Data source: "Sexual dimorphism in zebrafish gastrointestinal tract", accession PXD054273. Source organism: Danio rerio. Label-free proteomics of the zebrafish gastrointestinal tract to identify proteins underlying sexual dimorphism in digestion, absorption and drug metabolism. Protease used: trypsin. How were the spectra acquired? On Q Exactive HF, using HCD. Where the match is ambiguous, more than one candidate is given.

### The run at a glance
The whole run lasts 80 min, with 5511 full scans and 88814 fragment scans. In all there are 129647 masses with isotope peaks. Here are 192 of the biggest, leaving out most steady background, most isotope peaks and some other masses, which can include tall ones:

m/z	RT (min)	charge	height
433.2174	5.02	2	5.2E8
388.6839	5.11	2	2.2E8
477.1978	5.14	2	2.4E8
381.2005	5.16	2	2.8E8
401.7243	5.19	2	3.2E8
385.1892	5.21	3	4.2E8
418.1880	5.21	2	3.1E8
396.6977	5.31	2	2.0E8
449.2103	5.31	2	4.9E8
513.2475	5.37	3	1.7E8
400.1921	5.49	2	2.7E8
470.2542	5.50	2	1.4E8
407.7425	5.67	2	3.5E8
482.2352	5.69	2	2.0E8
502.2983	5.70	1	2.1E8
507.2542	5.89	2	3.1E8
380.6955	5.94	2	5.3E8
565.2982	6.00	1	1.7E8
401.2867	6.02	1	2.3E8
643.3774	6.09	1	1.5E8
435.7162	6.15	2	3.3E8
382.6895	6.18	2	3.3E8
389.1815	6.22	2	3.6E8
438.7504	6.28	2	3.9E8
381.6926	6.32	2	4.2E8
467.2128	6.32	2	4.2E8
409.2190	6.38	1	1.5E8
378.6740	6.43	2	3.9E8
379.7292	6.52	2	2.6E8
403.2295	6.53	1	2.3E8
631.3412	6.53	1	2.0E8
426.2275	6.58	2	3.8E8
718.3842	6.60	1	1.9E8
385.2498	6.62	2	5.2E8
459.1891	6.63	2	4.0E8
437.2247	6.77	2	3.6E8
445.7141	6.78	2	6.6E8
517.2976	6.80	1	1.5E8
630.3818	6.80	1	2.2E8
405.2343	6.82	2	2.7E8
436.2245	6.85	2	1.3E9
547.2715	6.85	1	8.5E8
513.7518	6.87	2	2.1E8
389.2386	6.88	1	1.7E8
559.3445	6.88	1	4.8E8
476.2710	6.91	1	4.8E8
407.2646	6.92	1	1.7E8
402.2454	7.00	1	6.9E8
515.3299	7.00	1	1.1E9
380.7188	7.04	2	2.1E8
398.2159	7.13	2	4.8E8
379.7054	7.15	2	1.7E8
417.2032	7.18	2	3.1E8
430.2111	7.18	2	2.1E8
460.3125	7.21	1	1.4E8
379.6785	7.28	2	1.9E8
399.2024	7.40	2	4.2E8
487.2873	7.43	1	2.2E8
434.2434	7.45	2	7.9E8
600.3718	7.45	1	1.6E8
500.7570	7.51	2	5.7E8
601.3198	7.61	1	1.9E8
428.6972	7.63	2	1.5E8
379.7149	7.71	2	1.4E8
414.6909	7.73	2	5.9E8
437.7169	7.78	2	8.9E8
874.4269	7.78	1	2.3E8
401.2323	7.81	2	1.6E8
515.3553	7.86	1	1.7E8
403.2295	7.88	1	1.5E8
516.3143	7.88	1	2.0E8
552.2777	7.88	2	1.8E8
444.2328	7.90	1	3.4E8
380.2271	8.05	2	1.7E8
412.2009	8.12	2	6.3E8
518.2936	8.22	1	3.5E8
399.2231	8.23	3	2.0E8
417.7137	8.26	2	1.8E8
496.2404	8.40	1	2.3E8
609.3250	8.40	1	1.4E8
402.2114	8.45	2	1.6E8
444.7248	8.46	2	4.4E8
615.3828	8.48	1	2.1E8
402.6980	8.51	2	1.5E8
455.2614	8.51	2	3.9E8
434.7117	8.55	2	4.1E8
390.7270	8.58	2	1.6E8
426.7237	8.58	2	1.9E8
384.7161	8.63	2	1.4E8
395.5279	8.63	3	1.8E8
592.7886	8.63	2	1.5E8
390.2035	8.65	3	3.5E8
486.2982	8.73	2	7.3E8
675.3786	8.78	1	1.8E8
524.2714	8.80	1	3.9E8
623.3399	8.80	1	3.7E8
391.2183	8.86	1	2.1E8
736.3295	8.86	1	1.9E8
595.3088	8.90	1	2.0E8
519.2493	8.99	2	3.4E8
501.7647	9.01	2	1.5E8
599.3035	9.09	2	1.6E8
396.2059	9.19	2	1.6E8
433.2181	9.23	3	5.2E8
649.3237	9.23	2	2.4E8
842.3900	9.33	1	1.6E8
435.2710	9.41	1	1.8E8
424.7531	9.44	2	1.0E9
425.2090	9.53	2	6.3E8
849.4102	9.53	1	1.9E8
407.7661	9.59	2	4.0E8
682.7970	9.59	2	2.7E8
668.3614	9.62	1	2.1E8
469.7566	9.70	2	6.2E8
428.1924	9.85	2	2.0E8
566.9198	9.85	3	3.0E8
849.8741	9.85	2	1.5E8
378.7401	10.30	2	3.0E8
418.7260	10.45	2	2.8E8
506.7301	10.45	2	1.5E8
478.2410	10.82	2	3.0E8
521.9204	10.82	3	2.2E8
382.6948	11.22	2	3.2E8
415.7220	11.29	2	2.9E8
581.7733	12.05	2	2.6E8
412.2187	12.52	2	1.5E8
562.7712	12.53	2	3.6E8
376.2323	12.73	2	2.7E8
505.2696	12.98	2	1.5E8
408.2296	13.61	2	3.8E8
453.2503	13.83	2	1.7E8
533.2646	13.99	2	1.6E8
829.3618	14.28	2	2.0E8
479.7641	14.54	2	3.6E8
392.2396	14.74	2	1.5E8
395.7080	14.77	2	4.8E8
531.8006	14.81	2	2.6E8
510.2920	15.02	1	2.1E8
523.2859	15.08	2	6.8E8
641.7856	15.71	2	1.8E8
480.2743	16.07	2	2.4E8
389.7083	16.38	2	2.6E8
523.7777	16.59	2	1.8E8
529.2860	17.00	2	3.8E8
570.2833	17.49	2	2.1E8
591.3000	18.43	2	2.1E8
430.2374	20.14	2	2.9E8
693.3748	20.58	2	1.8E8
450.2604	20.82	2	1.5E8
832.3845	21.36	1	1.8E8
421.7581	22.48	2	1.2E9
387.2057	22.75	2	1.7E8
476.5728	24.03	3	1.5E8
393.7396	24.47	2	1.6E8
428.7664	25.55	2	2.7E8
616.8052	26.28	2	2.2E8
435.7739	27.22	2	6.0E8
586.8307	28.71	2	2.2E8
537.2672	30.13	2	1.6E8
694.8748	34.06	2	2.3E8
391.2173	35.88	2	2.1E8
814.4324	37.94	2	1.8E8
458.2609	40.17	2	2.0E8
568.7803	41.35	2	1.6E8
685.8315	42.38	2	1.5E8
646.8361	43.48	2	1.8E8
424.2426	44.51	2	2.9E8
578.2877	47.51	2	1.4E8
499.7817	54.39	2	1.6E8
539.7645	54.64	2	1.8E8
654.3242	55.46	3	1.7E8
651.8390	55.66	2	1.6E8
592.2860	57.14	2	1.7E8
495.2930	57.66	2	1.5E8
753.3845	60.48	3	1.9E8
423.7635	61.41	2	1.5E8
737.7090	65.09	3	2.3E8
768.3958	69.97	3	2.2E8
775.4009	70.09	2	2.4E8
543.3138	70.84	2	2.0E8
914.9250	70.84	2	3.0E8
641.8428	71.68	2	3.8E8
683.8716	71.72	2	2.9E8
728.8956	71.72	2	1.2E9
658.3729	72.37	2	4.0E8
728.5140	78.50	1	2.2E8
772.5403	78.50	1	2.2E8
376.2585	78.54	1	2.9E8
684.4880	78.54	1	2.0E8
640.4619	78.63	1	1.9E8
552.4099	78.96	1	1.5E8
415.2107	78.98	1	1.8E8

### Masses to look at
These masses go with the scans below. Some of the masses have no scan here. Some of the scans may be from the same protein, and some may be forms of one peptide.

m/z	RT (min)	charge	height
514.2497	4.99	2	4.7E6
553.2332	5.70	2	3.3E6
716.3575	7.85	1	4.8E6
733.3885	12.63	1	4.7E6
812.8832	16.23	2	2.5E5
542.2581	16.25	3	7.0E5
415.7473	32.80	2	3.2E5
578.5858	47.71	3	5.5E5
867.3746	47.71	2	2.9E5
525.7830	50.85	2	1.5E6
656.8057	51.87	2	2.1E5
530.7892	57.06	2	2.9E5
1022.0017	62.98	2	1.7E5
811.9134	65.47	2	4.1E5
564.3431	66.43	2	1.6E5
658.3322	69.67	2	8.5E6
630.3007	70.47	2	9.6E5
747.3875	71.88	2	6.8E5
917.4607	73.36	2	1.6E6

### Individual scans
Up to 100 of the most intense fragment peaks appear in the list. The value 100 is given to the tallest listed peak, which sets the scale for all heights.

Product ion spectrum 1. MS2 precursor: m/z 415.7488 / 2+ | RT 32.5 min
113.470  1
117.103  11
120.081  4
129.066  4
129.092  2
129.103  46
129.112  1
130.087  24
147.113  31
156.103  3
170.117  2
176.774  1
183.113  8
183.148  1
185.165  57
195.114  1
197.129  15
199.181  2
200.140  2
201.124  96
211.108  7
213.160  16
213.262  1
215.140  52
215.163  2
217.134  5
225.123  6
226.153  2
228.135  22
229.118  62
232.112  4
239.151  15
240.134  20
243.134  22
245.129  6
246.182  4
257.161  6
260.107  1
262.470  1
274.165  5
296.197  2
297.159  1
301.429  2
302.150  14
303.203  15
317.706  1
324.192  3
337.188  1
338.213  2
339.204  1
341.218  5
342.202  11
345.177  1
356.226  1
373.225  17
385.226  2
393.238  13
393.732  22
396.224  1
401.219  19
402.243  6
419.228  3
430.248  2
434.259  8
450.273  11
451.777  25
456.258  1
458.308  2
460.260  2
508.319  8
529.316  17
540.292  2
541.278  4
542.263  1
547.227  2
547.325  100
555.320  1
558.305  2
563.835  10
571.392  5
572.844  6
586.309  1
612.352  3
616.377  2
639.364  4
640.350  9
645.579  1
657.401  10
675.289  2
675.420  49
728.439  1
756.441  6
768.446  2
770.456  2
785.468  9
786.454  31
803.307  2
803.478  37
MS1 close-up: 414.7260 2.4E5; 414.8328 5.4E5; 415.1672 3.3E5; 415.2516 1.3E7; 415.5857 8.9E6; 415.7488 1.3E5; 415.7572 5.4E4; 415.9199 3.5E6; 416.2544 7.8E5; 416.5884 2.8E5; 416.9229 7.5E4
Labelled peaks: no ion series assigned
Top hit: no reliable match
Some peaks fit a peptide that may have been co-isolated: VEIVQKPFGVK, charge 3, m/z 415.25; its peaks: y1 at 147.113 | b2 at 229.118 | y2 at 246.182 | y3 at 303.203 | b3 at 342.202 | y4 at 450.273 | y5 at 547.325 | y6 at 675.420 | y7 at 803.478

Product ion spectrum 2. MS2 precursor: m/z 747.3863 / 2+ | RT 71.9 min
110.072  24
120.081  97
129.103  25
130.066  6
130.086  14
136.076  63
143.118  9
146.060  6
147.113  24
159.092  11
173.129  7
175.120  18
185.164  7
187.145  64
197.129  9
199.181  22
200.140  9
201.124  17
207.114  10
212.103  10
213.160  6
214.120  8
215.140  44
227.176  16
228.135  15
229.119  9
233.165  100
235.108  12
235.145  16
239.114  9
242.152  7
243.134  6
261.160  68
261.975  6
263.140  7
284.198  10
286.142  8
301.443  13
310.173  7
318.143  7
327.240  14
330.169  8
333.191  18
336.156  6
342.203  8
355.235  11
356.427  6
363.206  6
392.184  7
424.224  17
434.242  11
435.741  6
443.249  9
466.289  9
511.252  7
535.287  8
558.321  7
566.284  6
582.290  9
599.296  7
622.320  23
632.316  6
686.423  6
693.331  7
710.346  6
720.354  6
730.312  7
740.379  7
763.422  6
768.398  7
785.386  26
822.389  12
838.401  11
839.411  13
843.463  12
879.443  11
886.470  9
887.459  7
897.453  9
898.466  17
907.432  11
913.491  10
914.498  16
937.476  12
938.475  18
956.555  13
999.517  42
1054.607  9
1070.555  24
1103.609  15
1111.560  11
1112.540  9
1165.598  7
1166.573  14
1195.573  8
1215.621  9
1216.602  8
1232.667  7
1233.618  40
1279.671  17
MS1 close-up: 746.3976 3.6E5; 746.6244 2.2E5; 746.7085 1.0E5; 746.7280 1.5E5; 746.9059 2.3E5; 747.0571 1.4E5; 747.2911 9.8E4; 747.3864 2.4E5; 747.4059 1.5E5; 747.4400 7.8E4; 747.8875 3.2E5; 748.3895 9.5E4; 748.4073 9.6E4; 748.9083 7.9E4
Labelled peaks: y1 +K at 147.113 | y2 +W at 333.191 | y3 +T at 434.242 | y4 +T at 535.287 | y5 +S at 622.320 | y6 +Y at 785.386 | y7 +L at 898.466 | y8 +T at 999.517 | y9 +A at 1070.555 | y10 +Y at 1233.618 | b2 +FL at 261.160 | b3 +Y at 424.224 | y1-H2O at 129.103 | y1-NH3 at 130.086 | y10-NH3 at 1216.602 | a2 at 233.165 | internal YA-CO at 207.114 | internal YA at 235.108 | internal YAT-H2O at 318.143 | internal YAT at 336.156 | immonium F at 120.081 | immonium Y at 136.076 | immonium W at 159.092
Top hit: FLYATLYSTTWK
ID confidence: 99%
Next best: -
Source protein: Endonuclease domain-containing 1 protein precursor (fd46g04, A0AB13AB15)
Apparently also in the isolation window: TILDLVQQASNYK, charge 2, m/z 746.91; its peaks: b2 at 215.140 | b4 at 443.249 | y4 at 511.252 | y5 at 582.290 | y6 at 710.346 | y7 at 838.401 | y8 at 937.476

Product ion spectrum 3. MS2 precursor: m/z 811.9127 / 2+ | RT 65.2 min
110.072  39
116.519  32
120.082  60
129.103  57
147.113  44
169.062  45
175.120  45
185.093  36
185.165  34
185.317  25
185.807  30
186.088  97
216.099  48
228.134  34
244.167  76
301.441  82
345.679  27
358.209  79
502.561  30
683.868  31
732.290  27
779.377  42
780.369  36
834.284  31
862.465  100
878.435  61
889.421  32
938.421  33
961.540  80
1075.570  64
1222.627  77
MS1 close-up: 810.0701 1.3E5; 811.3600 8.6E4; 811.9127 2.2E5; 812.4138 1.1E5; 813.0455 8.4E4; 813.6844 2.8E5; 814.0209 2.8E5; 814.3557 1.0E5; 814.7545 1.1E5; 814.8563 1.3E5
Labelled peaks: y1 +K at 147.113 | y2 +P at 244.167 | y3 +N at 358.209 | y7 at 862.465 | y8 +V at 961.540 | y9 +N at 1075.570 | y10 +F at 1222.627 | b2 +GQ at 186.088 | y1-H2O at 129.103 | b2-NH3 at 169.062 | internal QS at 216.099 | internal IN at 228.134 | immonium F at 120.082
Top hit: GQSQFNVYEVINPK
ID confidence: 75%
Next best: GQSQFNVYEVLNPK (confidence 20%)
The I/L forms fit the peaks equally well.
Source protein: Copine-8 (LOC101886030, A0A8M2BC78)

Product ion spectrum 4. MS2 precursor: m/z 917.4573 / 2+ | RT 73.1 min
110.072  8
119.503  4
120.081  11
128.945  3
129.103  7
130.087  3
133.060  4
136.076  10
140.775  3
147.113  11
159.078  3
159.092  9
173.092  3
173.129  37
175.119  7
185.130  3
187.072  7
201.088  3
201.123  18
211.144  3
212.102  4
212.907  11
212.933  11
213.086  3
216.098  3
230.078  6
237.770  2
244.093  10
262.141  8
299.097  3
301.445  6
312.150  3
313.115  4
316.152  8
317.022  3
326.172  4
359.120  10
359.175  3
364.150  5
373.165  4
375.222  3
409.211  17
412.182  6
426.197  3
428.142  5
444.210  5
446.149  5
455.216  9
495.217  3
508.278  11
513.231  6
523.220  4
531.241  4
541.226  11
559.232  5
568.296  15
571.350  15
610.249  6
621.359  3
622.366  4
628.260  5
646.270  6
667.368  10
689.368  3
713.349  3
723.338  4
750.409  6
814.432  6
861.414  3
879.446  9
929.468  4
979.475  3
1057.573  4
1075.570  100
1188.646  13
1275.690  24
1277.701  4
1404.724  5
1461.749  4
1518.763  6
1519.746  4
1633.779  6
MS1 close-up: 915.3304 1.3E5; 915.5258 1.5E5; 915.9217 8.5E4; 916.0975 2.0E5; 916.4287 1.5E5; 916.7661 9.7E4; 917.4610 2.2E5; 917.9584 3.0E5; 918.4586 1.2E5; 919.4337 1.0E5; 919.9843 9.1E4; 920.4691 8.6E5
Labelled peaks: y1 +K at 147.113 | y2 +D at 262.141 | y3 +F at 409.211 | y4 +V at 508.278 | y5 +L at 621.359 | y6 +E at 750.409 | y7 +E at 879.446 | y9 +PV at 1075.570 | y10 +L at 1188.646 | y11 +S at 1275.690 | y12 +E at 1404.724 | y13 +G at 1461.749 | y14 +G at 1518.763 | y15 +D at 1633.779 | b2 +SL at 201.123 | b3 +D at 316.152 | b4 +G at 373.165 | b6 +GE at 559.232 | b7 +S at 646.270 | y1-H2O at 129.103 | y1-NH3 at 130.087 | y9-H2O at 1057.573 | b5-H2O at 412.182 | b6-H2O at 541.226 | b7-H2O at 628.260 | a2 at 173.129 | a6 at 531.241 | internal GE-CO at 159.078 | internal GE at 187.072 | internal LP at 211.144 | internal DGG at 230.078 | internal GGE at 244.093 | internal PVE at 326.172 | internal DGGE at 359.120 | internal PVEE at 455.216 | internal PVEEL at 568.296 | internal PVEELV at 667.368 | immonium F at 120.081
Top hit: SLDGGESLPVEELVFDK
ID confidence: 99%
Next best: -
Source protein: Sialidase-1 (neu1, Q1LWP9)

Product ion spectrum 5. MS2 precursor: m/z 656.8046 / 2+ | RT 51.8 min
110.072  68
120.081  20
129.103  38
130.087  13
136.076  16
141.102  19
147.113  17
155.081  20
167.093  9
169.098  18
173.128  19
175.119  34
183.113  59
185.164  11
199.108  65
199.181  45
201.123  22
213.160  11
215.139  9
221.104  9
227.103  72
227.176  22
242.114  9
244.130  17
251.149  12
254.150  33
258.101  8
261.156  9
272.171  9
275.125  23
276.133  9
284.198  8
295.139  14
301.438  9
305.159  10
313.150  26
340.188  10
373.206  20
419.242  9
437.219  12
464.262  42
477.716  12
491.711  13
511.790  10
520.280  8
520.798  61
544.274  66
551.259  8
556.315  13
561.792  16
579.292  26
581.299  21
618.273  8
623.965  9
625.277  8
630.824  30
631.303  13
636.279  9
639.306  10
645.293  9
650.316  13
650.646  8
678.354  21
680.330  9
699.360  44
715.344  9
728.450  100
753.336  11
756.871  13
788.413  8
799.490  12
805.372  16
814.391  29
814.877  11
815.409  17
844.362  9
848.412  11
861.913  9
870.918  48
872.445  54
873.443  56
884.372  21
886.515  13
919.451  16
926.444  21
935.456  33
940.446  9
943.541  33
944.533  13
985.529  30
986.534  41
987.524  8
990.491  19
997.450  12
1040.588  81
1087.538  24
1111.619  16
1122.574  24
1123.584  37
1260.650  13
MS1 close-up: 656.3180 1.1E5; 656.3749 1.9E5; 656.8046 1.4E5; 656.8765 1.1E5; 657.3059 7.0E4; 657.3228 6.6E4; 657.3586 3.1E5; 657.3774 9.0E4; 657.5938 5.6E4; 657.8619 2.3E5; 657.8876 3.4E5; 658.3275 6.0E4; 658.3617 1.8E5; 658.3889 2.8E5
Labelled peaks: y1 +K at 147.113 | y2 +N at 261.156 | y5 +FC(+57.02)G at 625.277 | y6 +Q at 753.336 | y7 +M at 884.372 | y8 +L at 997.450 | y1-H2O at 129.103 | y1-NH3 at 130.087 | y2-NH3 at 244.130 | immonium F at 120.081
Top hit: ESVLMQFC(+57.02)GNK
ID confidence: 90%
Next best: -
Source protein: Copine-8 (LOC101886030, A0A8M2BC78)

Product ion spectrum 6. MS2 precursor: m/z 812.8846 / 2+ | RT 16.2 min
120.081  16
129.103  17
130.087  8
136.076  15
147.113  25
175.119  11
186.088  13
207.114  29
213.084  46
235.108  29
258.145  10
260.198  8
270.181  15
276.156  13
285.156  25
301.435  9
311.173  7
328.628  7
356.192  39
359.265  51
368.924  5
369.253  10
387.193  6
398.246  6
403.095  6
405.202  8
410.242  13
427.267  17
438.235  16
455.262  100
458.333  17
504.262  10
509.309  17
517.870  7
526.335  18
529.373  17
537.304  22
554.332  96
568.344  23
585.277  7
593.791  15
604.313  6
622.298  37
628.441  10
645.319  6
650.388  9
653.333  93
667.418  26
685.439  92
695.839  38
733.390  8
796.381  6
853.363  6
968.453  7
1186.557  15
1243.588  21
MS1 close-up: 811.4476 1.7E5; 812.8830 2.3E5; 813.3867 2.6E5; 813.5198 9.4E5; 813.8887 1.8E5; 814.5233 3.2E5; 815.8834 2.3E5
Labelled peaks: y1 +K at 147.113 | y2 +E at 276.156 | y3 +E at 405.202 | y4 +V at 504.262 | y10 at 1186.557 | y10++ at 593.791 | y11 +G at 1243.588 | y11++ at 622.298 | y12++ +F at 695.839 | b2 +AY at 235.108 | y1-H2O at 129.103 | y1-NH3 at 130.087 | y2-H2O at 258.145 | y3-H2O at 387.193 | y10-NH3++ at 585.277 | a2 at 207.114 | immonium F at 120.081 | immonium Y at 136.076
Top hit: AYFGPNNNDKVEEK
ID confidence: 99%
Next best: -
Source protein: Endonuclease domain-containing 1 protein precursor (fd46g04, A0AB13AB15)

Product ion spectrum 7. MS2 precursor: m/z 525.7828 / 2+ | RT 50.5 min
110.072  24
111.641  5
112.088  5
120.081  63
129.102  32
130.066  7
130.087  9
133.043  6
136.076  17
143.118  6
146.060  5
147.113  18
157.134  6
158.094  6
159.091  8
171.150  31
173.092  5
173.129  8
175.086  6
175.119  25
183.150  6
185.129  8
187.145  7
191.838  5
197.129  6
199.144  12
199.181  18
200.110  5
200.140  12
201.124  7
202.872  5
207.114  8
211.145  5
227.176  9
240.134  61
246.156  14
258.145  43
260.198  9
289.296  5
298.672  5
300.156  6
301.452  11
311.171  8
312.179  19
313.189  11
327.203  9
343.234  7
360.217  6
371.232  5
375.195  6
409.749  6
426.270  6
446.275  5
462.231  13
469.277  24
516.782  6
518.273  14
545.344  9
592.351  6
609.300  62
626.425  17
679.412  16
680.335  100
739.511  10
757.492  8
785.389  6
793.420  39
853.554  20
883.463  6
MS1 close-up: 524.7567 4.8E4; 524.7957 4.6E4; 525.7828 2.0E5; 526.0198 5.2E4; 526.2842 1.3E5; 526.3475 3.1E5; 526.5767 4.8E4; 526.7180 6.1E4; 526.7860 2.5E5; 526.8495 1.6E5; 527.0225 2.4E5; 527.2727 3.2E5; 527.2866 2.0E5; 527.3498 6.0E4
Labelled peaks: y1 +R at 175.119 | y2 +A at 246.156 | y3 +E at 375.195 | y4 +S at 462.231 | y5 +F at 609.300 | y6 +A at 680.335 | y7 +L at 793.420 | b3 +GSL at 258.145 | b4 +L at 371.232 | y1-NH3 at 158.094 | b3-H2O at 240.134 | a4 at 343.234 | p-H2O++ at 516.782 | internal LA-CO at 157.134 | internal SL-CO at 173.129 | internal LA at 185.129 | internal LL-CO at 199.181 | internal SL at 201.124 | internal LL at 227.176 | immonium R-NH3 at 112.088 | immonium F at 120.081
Top hit: GSLLAFSEAR
ID confidence: 99%
Next best: -
Source protein: Sialidase-1 (neu1, Q1LWP9)

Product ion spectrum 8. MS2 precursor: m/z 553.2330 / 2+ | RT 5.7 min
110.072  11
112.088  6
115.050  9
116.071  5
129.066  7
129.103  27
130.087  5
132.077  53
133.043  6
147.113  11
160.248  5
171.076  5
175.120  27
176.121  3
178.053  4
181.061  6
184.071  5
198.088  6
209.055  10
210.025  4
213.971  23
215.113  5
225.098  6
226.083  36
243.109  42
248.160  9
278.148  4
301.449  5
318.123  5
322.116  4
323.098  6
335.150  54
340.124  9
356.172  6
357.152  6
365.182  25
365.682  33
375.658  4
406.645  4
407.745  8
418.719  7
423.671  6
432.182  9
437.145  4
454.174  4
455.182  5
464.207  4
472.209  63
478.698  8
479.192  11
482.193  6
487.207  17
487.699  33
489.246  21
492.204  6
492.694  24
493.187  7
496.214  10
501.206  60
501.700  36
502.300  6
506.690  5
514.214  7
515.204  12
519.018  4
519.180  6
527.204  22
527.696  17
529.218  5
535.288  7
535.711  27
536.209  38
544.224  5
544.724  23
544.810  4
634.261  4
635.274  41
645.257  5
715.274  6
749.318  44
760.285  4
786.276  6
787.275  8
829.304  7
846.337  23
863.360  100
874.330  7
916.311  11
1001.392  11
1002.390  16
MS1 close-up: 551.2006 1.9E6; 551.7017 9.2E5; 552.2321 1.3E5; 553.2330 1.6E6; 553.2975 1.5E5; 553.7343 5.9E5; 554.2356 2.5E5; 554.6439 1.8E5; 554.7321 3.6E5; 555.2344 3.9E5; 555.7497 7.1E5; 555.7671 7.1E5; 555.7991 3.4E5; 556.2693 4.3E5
Labelled peaks: y1 +R at 175.120 | y2 +C(+57.02) at 335.150 | y3 +H at 472.209 | y4 +Y at 635.274 | y5 +N at 749.318 | y6 +N at 863.360 | y6++ at 432.182 | y7++ +Q at 496.214 | b2 +NQ at 243.109 | b3 +N at 357.152 | b5 +NY at 634.261 | y2-NH3 at 318.123 | y3-NH3 at 455.182 | y6-NH3 at 846.337 | y6-NH3++ at 423.671 | y7-NH3++ at 487.699 | b2-H2O at 225.098 | b2-NH3 at 226.083 | b3-NH3 at 340.124 | b4-NH3 at 454.174 | a2 at 215.113 | p-H2O++ at 544.224 | p-NH3++ at 544.724 | internal NNYH at 529.218 | immonium H at 110.072 | immonium R-NH3 at 112.088 | immonium C(cam) at 133.043 | y1 13C at 176.121
Top hit: NQNNYHC(+57.02)R
ID confidence: 99%
Next best: -
Source protein: Sialidase-1 (neu1, Q1LWP9)

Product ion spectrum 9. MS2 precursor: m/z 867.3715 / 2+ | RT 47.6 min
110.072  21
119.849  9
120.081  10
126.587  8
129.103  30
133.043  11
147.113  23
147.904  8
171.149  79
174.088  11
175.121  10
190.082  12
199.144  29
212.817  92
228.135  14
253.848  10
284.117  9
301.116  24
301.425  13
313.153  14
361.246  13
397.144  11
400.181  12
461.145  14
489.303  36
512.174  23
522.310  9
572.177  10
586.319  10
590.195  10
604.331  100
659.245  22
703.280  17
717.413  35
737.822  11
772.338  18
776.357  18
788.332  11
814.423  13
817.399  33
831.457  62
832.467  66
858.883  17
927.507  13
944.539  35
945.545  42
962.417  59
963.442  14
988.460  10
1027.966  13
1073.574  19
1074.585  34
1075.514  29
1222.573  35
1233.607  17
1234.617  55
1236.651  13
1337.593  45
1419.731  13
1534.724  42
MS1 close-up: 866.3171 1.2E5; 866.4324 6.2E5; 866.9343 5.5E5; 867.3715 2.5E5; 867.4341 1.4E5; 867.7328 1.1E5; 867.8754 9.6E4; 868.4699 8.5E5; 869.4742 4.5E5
Labelled peaks: y1 +R at 175.121 | y6 at 776.357 | y8 +GE at 962.417 | y9 +I at 1075.514 | y10 +F at 1222.573 | y11 +D at 1337.593 | y12++ +H at 737.822 | b4 at 397.144 | b5 +D at 512.174 | b6 +F at 659.245 | b7 +I at 772.338 | immonium H at 110.072 | immonium F at 120.081
Top hit: DGSHDFIGEYSTSYR
ID confidence: 99%
Next best: -
Source protein: Copine-8 (LOC101886030, A0A8M2BC78)

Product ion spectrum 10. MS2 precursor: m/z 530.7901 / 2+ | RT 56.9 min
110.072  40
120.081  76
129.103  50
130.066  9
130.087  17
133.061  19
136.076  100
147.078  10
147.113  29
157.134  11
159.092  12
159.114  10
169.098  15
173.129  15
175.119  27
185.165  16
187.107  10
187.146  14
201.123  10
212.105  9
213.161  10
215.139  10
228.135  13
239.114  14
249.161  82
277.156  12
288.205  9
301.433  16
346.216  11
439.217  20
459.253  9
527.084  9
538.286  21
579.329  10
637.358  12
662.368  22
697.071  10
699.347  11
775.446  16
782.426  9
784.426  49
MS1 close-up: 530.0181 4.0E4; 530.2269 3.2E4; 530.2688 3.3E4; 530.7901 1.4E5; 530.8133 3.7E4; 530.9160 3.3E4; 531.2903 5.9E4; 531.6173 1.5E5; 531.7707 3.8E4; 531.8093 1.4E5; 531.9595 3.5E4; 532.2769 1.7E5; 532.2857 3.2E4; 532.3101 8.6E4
Labelled peaks: y1 +K at 147.113 | y3 +YE at 439.217 | y4 +V at 538.286 | y5 +V at 637.358 | y6 +F at 784.426 | b2 +YI at 277.156 | y1-H2O at 129.103 | y1-NH3 at 130.087 | a2 at 249.161 | internal FVV at 346.216 | immonium F at 120.081 | immonium Y at 136.076
Top hit: YIFVVYEK
ID confidence: 90%
Next best: -
Source protein: Sialidase-1 (neu1, Q1LWP9)

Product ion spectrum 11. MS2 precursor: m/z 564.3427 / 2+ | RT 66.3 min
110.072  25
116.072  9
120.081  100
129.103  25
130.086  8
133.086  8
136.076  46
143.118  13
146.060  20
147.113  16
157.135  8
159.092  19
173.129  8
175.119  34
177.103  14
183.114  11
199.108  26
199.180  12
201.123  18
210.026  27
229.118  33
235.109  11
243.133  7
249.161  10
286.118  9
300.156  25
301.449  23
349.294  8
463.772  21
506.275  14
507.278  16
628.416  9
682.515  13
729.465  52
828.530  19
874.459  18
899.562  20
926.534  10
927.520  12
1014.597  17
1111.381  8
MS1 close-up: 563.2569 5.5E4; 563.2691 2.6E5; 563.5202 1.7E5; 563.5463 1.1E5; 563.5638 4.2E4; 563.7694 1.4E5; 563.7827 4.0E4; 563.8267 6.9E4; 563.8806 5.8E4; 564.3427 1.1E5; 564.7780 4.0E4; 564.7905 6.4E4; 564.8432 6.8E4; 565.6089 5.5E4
Labelled peaks: y1 +R at 175.119 | y5 at 628.416 | y6 +T at 729.465 | y7 +V at 828.530 | y8 +A at 899.562 | y9 +D at 1014.597 | b2 +LD at 229.118 | b3 +A at 300.156 | a2 at 201.123
Top hit: LDAVTNLLIR
ID confidence: 99%
Next best: -
Source protein: Heparan-alpha-glucosaminide N-acetyltransferase (hgsnat, F1Q893)

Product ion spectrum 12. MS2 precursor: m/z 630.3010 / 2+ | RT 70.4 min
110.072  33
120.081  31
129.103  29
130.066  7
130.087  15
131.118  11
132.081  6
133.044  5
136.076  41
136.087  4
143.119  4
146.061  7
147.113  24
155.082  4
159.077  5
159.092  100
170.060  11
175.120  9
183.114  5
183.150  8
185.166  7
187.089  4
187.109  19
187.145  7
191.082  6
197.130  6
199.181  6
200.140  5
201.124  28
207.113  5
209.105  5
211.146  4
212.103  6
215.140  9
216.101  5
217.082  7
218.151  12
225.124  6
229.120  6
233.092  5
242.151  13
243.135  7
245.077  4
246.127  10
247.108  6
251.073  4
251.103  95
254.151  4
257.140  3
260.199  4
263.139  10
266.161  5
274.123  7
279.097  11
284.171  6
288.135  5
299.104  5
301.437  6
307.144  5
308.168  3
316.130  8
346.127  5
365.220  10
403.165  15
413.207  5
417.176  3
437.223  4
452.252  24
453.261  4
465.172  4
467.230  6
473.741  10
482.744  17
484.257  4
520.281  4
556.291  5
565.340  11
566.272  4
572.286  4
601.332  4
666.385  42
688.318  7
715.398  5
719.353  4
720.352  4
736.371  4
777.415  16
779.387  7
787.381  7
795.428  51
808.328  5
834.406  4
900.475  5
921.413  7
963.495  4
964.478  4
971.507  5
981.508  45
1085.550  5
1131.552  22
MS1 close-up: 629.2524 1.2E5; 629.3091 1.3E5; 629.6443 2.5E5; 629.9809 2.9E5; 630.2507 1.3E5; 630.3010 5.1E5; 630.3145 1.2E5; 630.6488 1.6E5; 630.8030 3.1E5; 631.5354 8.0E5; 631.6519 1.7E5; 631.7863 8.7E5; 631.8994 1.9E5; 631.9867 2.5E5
Labelled peaks: y1 +K at 147.113 | y2 +A at 218.151 | y3 +F at 365.220 | y4 +S at 452.252 | y5 +I at 565.340 | y6 +T at 666.385 | y7 +E at 795.428 | y8 +W at 981.508 | b2 +DY at 279.097 | y1-H2O at 129.103 | y1-NH3 at 130.087 | y2-H2O at 200.140 | y2-NH3 at 201.124 | y7-H2O at 777.415 | y8-H2O at 963.495 | y8-NH3 at 964.478 | y8-NH3++ at 482.744 | a2 at 251.103 | internal TI-CO at 187.145 | internal TI-H2O at 197.130 | internal TI at 215.140 | internal WE-CO at 288.135 | internal WE at 316.130 | internal WET at 417.176 | immonium F at 120.081 | immonium Y at 136.076 | immonium W at 159.092
Top hit: DYWETISFAK
ID confidence: 99%
Next best: -
Source protein: Sialidase-1 (neu1, Q1LWP9)

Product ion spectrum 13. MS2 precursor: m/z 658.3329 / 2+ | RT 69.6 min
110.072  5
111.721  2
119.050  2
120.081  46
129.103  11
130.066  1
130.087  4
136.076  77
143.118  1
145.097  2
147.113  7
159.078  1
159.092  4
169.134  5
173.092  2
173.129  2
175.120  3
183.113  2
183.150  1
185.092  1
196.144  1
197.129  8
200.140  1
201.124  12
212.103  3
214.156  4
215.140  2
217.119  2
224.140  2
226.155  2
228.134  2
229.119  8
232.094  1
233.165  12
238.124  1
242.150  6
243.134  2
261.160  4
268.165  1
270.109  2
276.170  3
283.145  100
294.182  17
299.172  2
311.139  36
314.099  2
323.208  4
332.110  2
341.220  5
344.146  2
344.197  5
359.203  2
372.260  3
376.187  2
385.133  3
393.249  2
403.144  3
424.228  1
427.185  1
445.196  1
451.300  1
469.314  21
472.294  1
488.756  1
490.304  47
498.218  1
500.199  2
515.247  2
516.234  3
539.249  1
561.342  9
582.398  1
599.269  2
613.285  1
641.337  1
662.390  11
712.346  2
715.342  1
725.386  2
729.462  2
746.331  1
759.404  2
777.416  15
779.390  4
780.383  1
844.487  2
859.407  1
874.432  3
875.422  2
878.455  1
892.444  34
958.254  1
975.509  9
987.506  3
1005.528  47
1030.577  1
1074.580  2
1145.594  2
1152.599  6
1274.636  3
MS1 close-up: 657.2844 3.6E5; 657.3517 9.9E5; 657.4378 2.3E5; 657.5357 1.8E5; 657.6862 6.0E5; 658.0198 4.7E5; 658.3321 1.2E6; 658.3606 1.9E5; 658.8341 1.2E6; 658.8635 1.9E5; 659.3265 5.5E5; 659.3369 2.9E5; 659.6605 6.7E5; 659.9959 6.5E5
Labelled peaks: y1 +K at 147.113 | y2 +F at 294.182 | y3 +V at 393.249 | y4 +P at 490.304 | y5 +A at 561.342 | y6 +T at 662.390 | y7 +D at 777.416 | y8 +D at 892.444 | y9 +L at 1005.528 | y10 +F at 1152.599 | b2 +YF at 311.139 | b3 +L at 424.228 | b4 +D at 539.249 | y1-H2O at 129.103 | y1-NH3 at 130.087 | y2-H2O at 276.170 | y4-H2O at 472.294 | y7-H2O at 759.404 | y8-H2O at 874.432 | y8-NH3 at 875.422 | a2 at 283.145 | internal TA-CO at 145.097 | internal PV-CO at 169.134 | internal TA at 173.092 | internal PV at 197.129 | internal LD-CO at 201.124 | internal LD at 229.119 | internal FL-CO at 233.165 | internal FL at 261.160 | internal APV at 268.165 | internal DDT-H2O at 314.099 | internal DDT at 332.110 | internal LDD at 344.146 | internal PVF at 344.197 | internal FLD at 376.187 | internal DDTA at 403.144 | internal LDDT at 445.196 | immonium F at 120.081 | immonium Y at 136.076
Top hit: YFLDDTAPVFK
ID confidence: 99%
Next best: -
Source protein: Endonuclease domain-containing 1 protein precursor (fd46g04, A0AB13AB15)

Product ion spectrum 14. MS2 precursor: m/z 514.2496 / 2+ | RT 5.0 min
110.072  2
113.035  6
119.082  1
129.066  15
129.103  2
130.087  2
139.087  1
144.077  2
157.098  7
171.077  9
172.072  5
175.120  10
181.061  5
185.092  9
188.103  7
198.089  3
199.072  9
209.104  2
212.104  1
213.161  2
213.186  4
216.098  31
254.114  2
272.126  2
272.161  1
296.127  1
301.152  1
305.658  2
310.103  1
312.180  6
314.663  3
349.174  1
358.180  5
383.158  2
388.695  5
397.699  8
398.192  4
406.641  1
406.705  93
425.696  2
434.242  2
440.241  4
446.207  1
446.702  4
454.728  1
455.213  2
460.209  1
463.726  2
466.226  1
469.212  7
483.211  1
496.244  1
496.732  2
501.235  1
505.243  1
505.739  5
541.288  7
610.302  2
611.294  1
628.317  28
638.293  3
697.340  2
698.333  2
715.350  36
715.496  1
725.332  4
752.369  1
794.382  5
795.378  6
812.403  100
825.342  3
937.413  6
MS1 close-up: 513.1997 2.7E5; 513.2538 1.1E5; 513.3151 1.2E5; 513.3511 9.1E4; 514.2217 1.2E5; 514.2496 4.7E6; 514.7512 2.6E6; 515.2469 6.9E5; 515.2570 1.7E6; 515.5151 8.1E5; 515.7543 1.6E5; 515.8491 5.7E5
Labelled peaks: y1 +R at 175.120 | y2 +H at 312.180 | y3 +Q at 440.241 | y4 +T at 541.288 | y5 +S at 628.317 | y5++ at 314.663 | y6 +S at 715.350 | y6++ at 358.180 | y7 +P at 812.403 | y7++ at 406.705 | y8++ +N at 463.726 | b2 +TN at 216.098 | y5-H2O at 610.302 | y5-NH3 at 611.294 | y5-H2O++ at 305.658 | y6-H2O at 697.340 | y6-NH3 at 698.333 | y6-H2O++ at 349.174 | y7-NH3 at 795.378 | y7-H2O++ at 397.699 | y7-NH3++ at 398.192 | y8-H2O++ at 454.728 | y8-NH3++ at 455.213 | b2-H2O at 198.089 | b2-NH3 at 199.072 | b3-NH3 at 296.127 | b4-NH3 at 383.158 | b5-H2O at 469.212 | a2 at 188.103 | p-H2O++ at 505.243 | p-NH3++ at 505.739 | internal PS-CO at 157.098 | internal PS at 185.092 | internal NP at 212.104 | internal PSS-H2O at 254.114 | internal PSS at 272.126 | internal PSSTQ at 501.235 | internal PSSTQH at 638.293 | immonium H at 110.072
Top hit: TNPSSTQHR
ID confidence: 99%
Next best: -
Source protein: Sialidase-1 (neu1, Q1LWP9)

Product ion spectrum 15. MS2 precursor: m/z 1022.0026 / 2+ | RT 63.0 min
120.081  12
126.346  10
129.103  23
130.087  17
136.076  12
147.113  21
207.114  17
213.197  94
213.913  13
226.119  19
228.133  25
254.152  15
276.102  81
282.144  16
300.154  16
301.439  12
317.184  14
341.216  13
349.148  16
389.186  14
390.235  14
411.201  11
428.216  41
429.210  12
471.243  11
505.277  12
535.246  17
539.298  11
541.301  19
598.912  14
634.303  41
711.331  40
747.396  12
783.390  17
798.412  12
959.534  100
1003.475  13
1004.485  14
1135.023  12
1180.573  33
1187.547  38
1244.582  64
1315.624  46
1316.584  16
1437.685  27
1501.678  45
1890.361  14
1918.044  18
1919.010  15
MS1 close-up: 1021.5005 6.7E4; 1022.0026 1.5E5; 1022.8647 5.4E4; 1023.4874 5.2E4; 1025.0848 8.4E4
Labelled peaks: y1 +K at 147.113 | y7 at 783.390 | y9 +GY at 1003.475 | y11 +PS at 1187.547 | y12 +G at 1244.582 | y13 +A at 1315.624 | y14 +W at 1501.678 | b3 +EAV at 300.154 | b4 +Q at 428.216 | b5 +I at 541.301 | b7 +WA at 798.412 | y1-H2O at 129.103 | y1-NH3 at 130.087 | b3-H2O at 282.144 | internal AGP at 226.119 | internal VQI at 341.216 | immonium Y at 136.076 | y9 13C at 1004.485
Top hit: EAVQIWAGPSGYSTM(+15.99)TSLK as its M+1 isotope
ID confidence: 99%
Next best: -
Source protein: Sialidase-1 (neu1, Q1LWP9)

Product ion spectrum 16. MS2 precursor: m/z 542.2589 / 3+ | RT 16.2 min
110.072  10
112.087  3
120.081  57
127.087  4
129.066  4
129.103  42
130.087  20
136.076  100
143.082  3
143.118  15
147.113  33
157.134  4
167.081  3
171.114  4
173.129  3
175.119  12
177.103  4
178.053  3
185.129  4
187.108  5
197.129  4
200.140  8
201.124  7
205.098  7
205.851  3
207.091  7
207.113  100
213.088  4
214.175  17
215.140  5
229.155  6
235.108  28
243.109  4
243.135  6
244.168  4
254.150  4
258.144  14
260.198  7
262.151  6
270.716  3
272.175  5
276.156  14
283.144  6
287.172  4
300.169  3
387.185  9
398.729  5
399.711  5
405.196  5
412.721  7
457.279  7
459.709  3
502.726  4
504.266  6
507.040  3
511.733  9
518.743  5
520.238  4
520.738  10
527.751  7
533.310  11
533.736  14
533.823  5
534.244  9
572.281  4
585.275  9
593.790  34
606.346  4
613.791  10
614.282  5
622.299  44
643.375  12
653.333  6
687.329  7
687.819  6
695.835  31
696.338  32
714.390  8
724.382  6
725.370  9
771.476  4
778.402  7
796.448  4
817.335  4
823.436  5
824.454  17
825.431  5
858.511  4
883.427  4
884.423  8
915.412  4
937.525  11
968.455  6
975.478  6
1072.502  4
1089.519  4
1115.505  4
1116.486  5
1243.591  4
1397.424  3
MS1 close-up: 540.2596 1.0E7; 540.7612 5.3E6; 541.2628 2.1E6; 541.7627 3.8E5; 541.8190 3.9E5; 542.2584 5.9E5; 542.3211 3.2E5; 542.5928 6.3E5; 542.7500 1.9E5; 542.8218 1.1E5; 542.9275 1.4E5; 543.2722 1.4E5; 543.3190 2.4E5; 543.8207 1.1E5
Same neutral mass as scan 6, at another charge and at about the same time. Recurring here: that scan's y1, y2, y3, y4, y10++, y11, y11++ and y12++.
Labelled peaks: y1 +K at 147.113 | y2 +E at 276.156 | y3 +E at 405.196 | y4 +V at 504.266 | y8 at 975.478 | y9 +N at 1089.519 | y10++ +P at 593.790 | y11 +G at 1243.591 | y11++ at 622.299 | y12++ +F at 695.835 | b2 +AY at 235.108 | y1-H2O at 129.103 | y1-NH3 at 130.087 | y2-H2O at 258.144 | y3-H2O at 387.185 | y9-NH3 at 1072.502 | y10-NH3++ at 585.275 | y11-NH3++ at 613.791 | y12-NH3++ at 687.329 | a2 at 207.113 | internal FG-CO at 177.103 | internal FG at 205.098 | immonium F at 120.081 | immonium Y at 136.076 | y12++ 13C at 696.338
Top hit: AYFGPNNNDKVEEK
ID confidence: 99%
Next best: -
Source protein: Endonuclease domain-containing 1 protein precursor (fd46g04, A0AB13AB15)

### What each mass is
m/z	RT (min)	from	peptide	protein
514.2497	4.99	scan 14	TNPSSTQHR	neu1
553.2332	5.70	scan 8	NQNNYHC(+57.02)R	neu1
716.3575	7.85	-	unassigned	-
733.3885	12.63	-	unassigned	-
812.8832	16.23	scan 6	AYFGPNNNDKVEEK	fd46g04
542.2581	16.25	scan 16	AYFGPNNNDKVEEK	fd46g04
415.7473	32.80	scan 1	unassigned	-
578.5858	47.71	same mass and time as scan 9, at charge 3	DGSHDFIGEYSTSYR	Copine-8 (A0A8M2BC78)
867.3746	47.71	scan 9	DGSHDFIGEYSTSYR	Copine-8 (A0A8M2BC78)
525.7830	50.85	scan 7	GSLLAFSEAR	neu1
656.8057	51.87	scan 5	ESVLMQFC(+57.02)GNK	Copine-8 (A0A8M2BC78)
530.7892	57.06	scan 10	YIFVVYEK	neu1
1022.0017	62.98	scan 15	EAVQIWAGPSGYSTM(+15.99)TSLK as its M+1 isotope	neu1
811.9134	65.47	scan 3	GQSQFNVYEVINPK (I or L uncertain)	Copine-8 (A0A8M2BC78)
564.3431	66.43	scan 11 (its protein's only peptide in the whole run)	LDAVTNLLIR	hgsnat (rests on one peptide)
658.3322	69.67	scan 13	YFLDDTAPVFK	fd46g04
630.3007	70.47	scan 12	DYWETISFAK	neu1
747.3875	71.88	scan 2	FLYATLYSTTWK	fd46g04
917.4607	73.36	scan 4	SLDGGESLPVEELVFDK	neu1

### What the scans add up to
- Scans 2, 6, 13 and 16: 3 peptides of Endonuclease domain-containing 1 protein precursor (fd46g04, A0AB13AB15). These scans cover residues 27-37, 60-71 and 224-237 of its 272 residues.
- Scans 3, 5 and 9: 3 peptides of Copine-8 (LOC101886030, A0A8M2BC78). These scans cover residues 162-172, 243-257 and 262-275 of its 568 residues.
- Scans 4, 7, 8, 10, 12, 14 and 15: 7 peptides of Sialidase-1 (neu1, Q1LWP9). These scans cover residues 59-68, 252-259, 266-282, 303-311, 329-347, 356-363 and 367-376 of its 383 residues.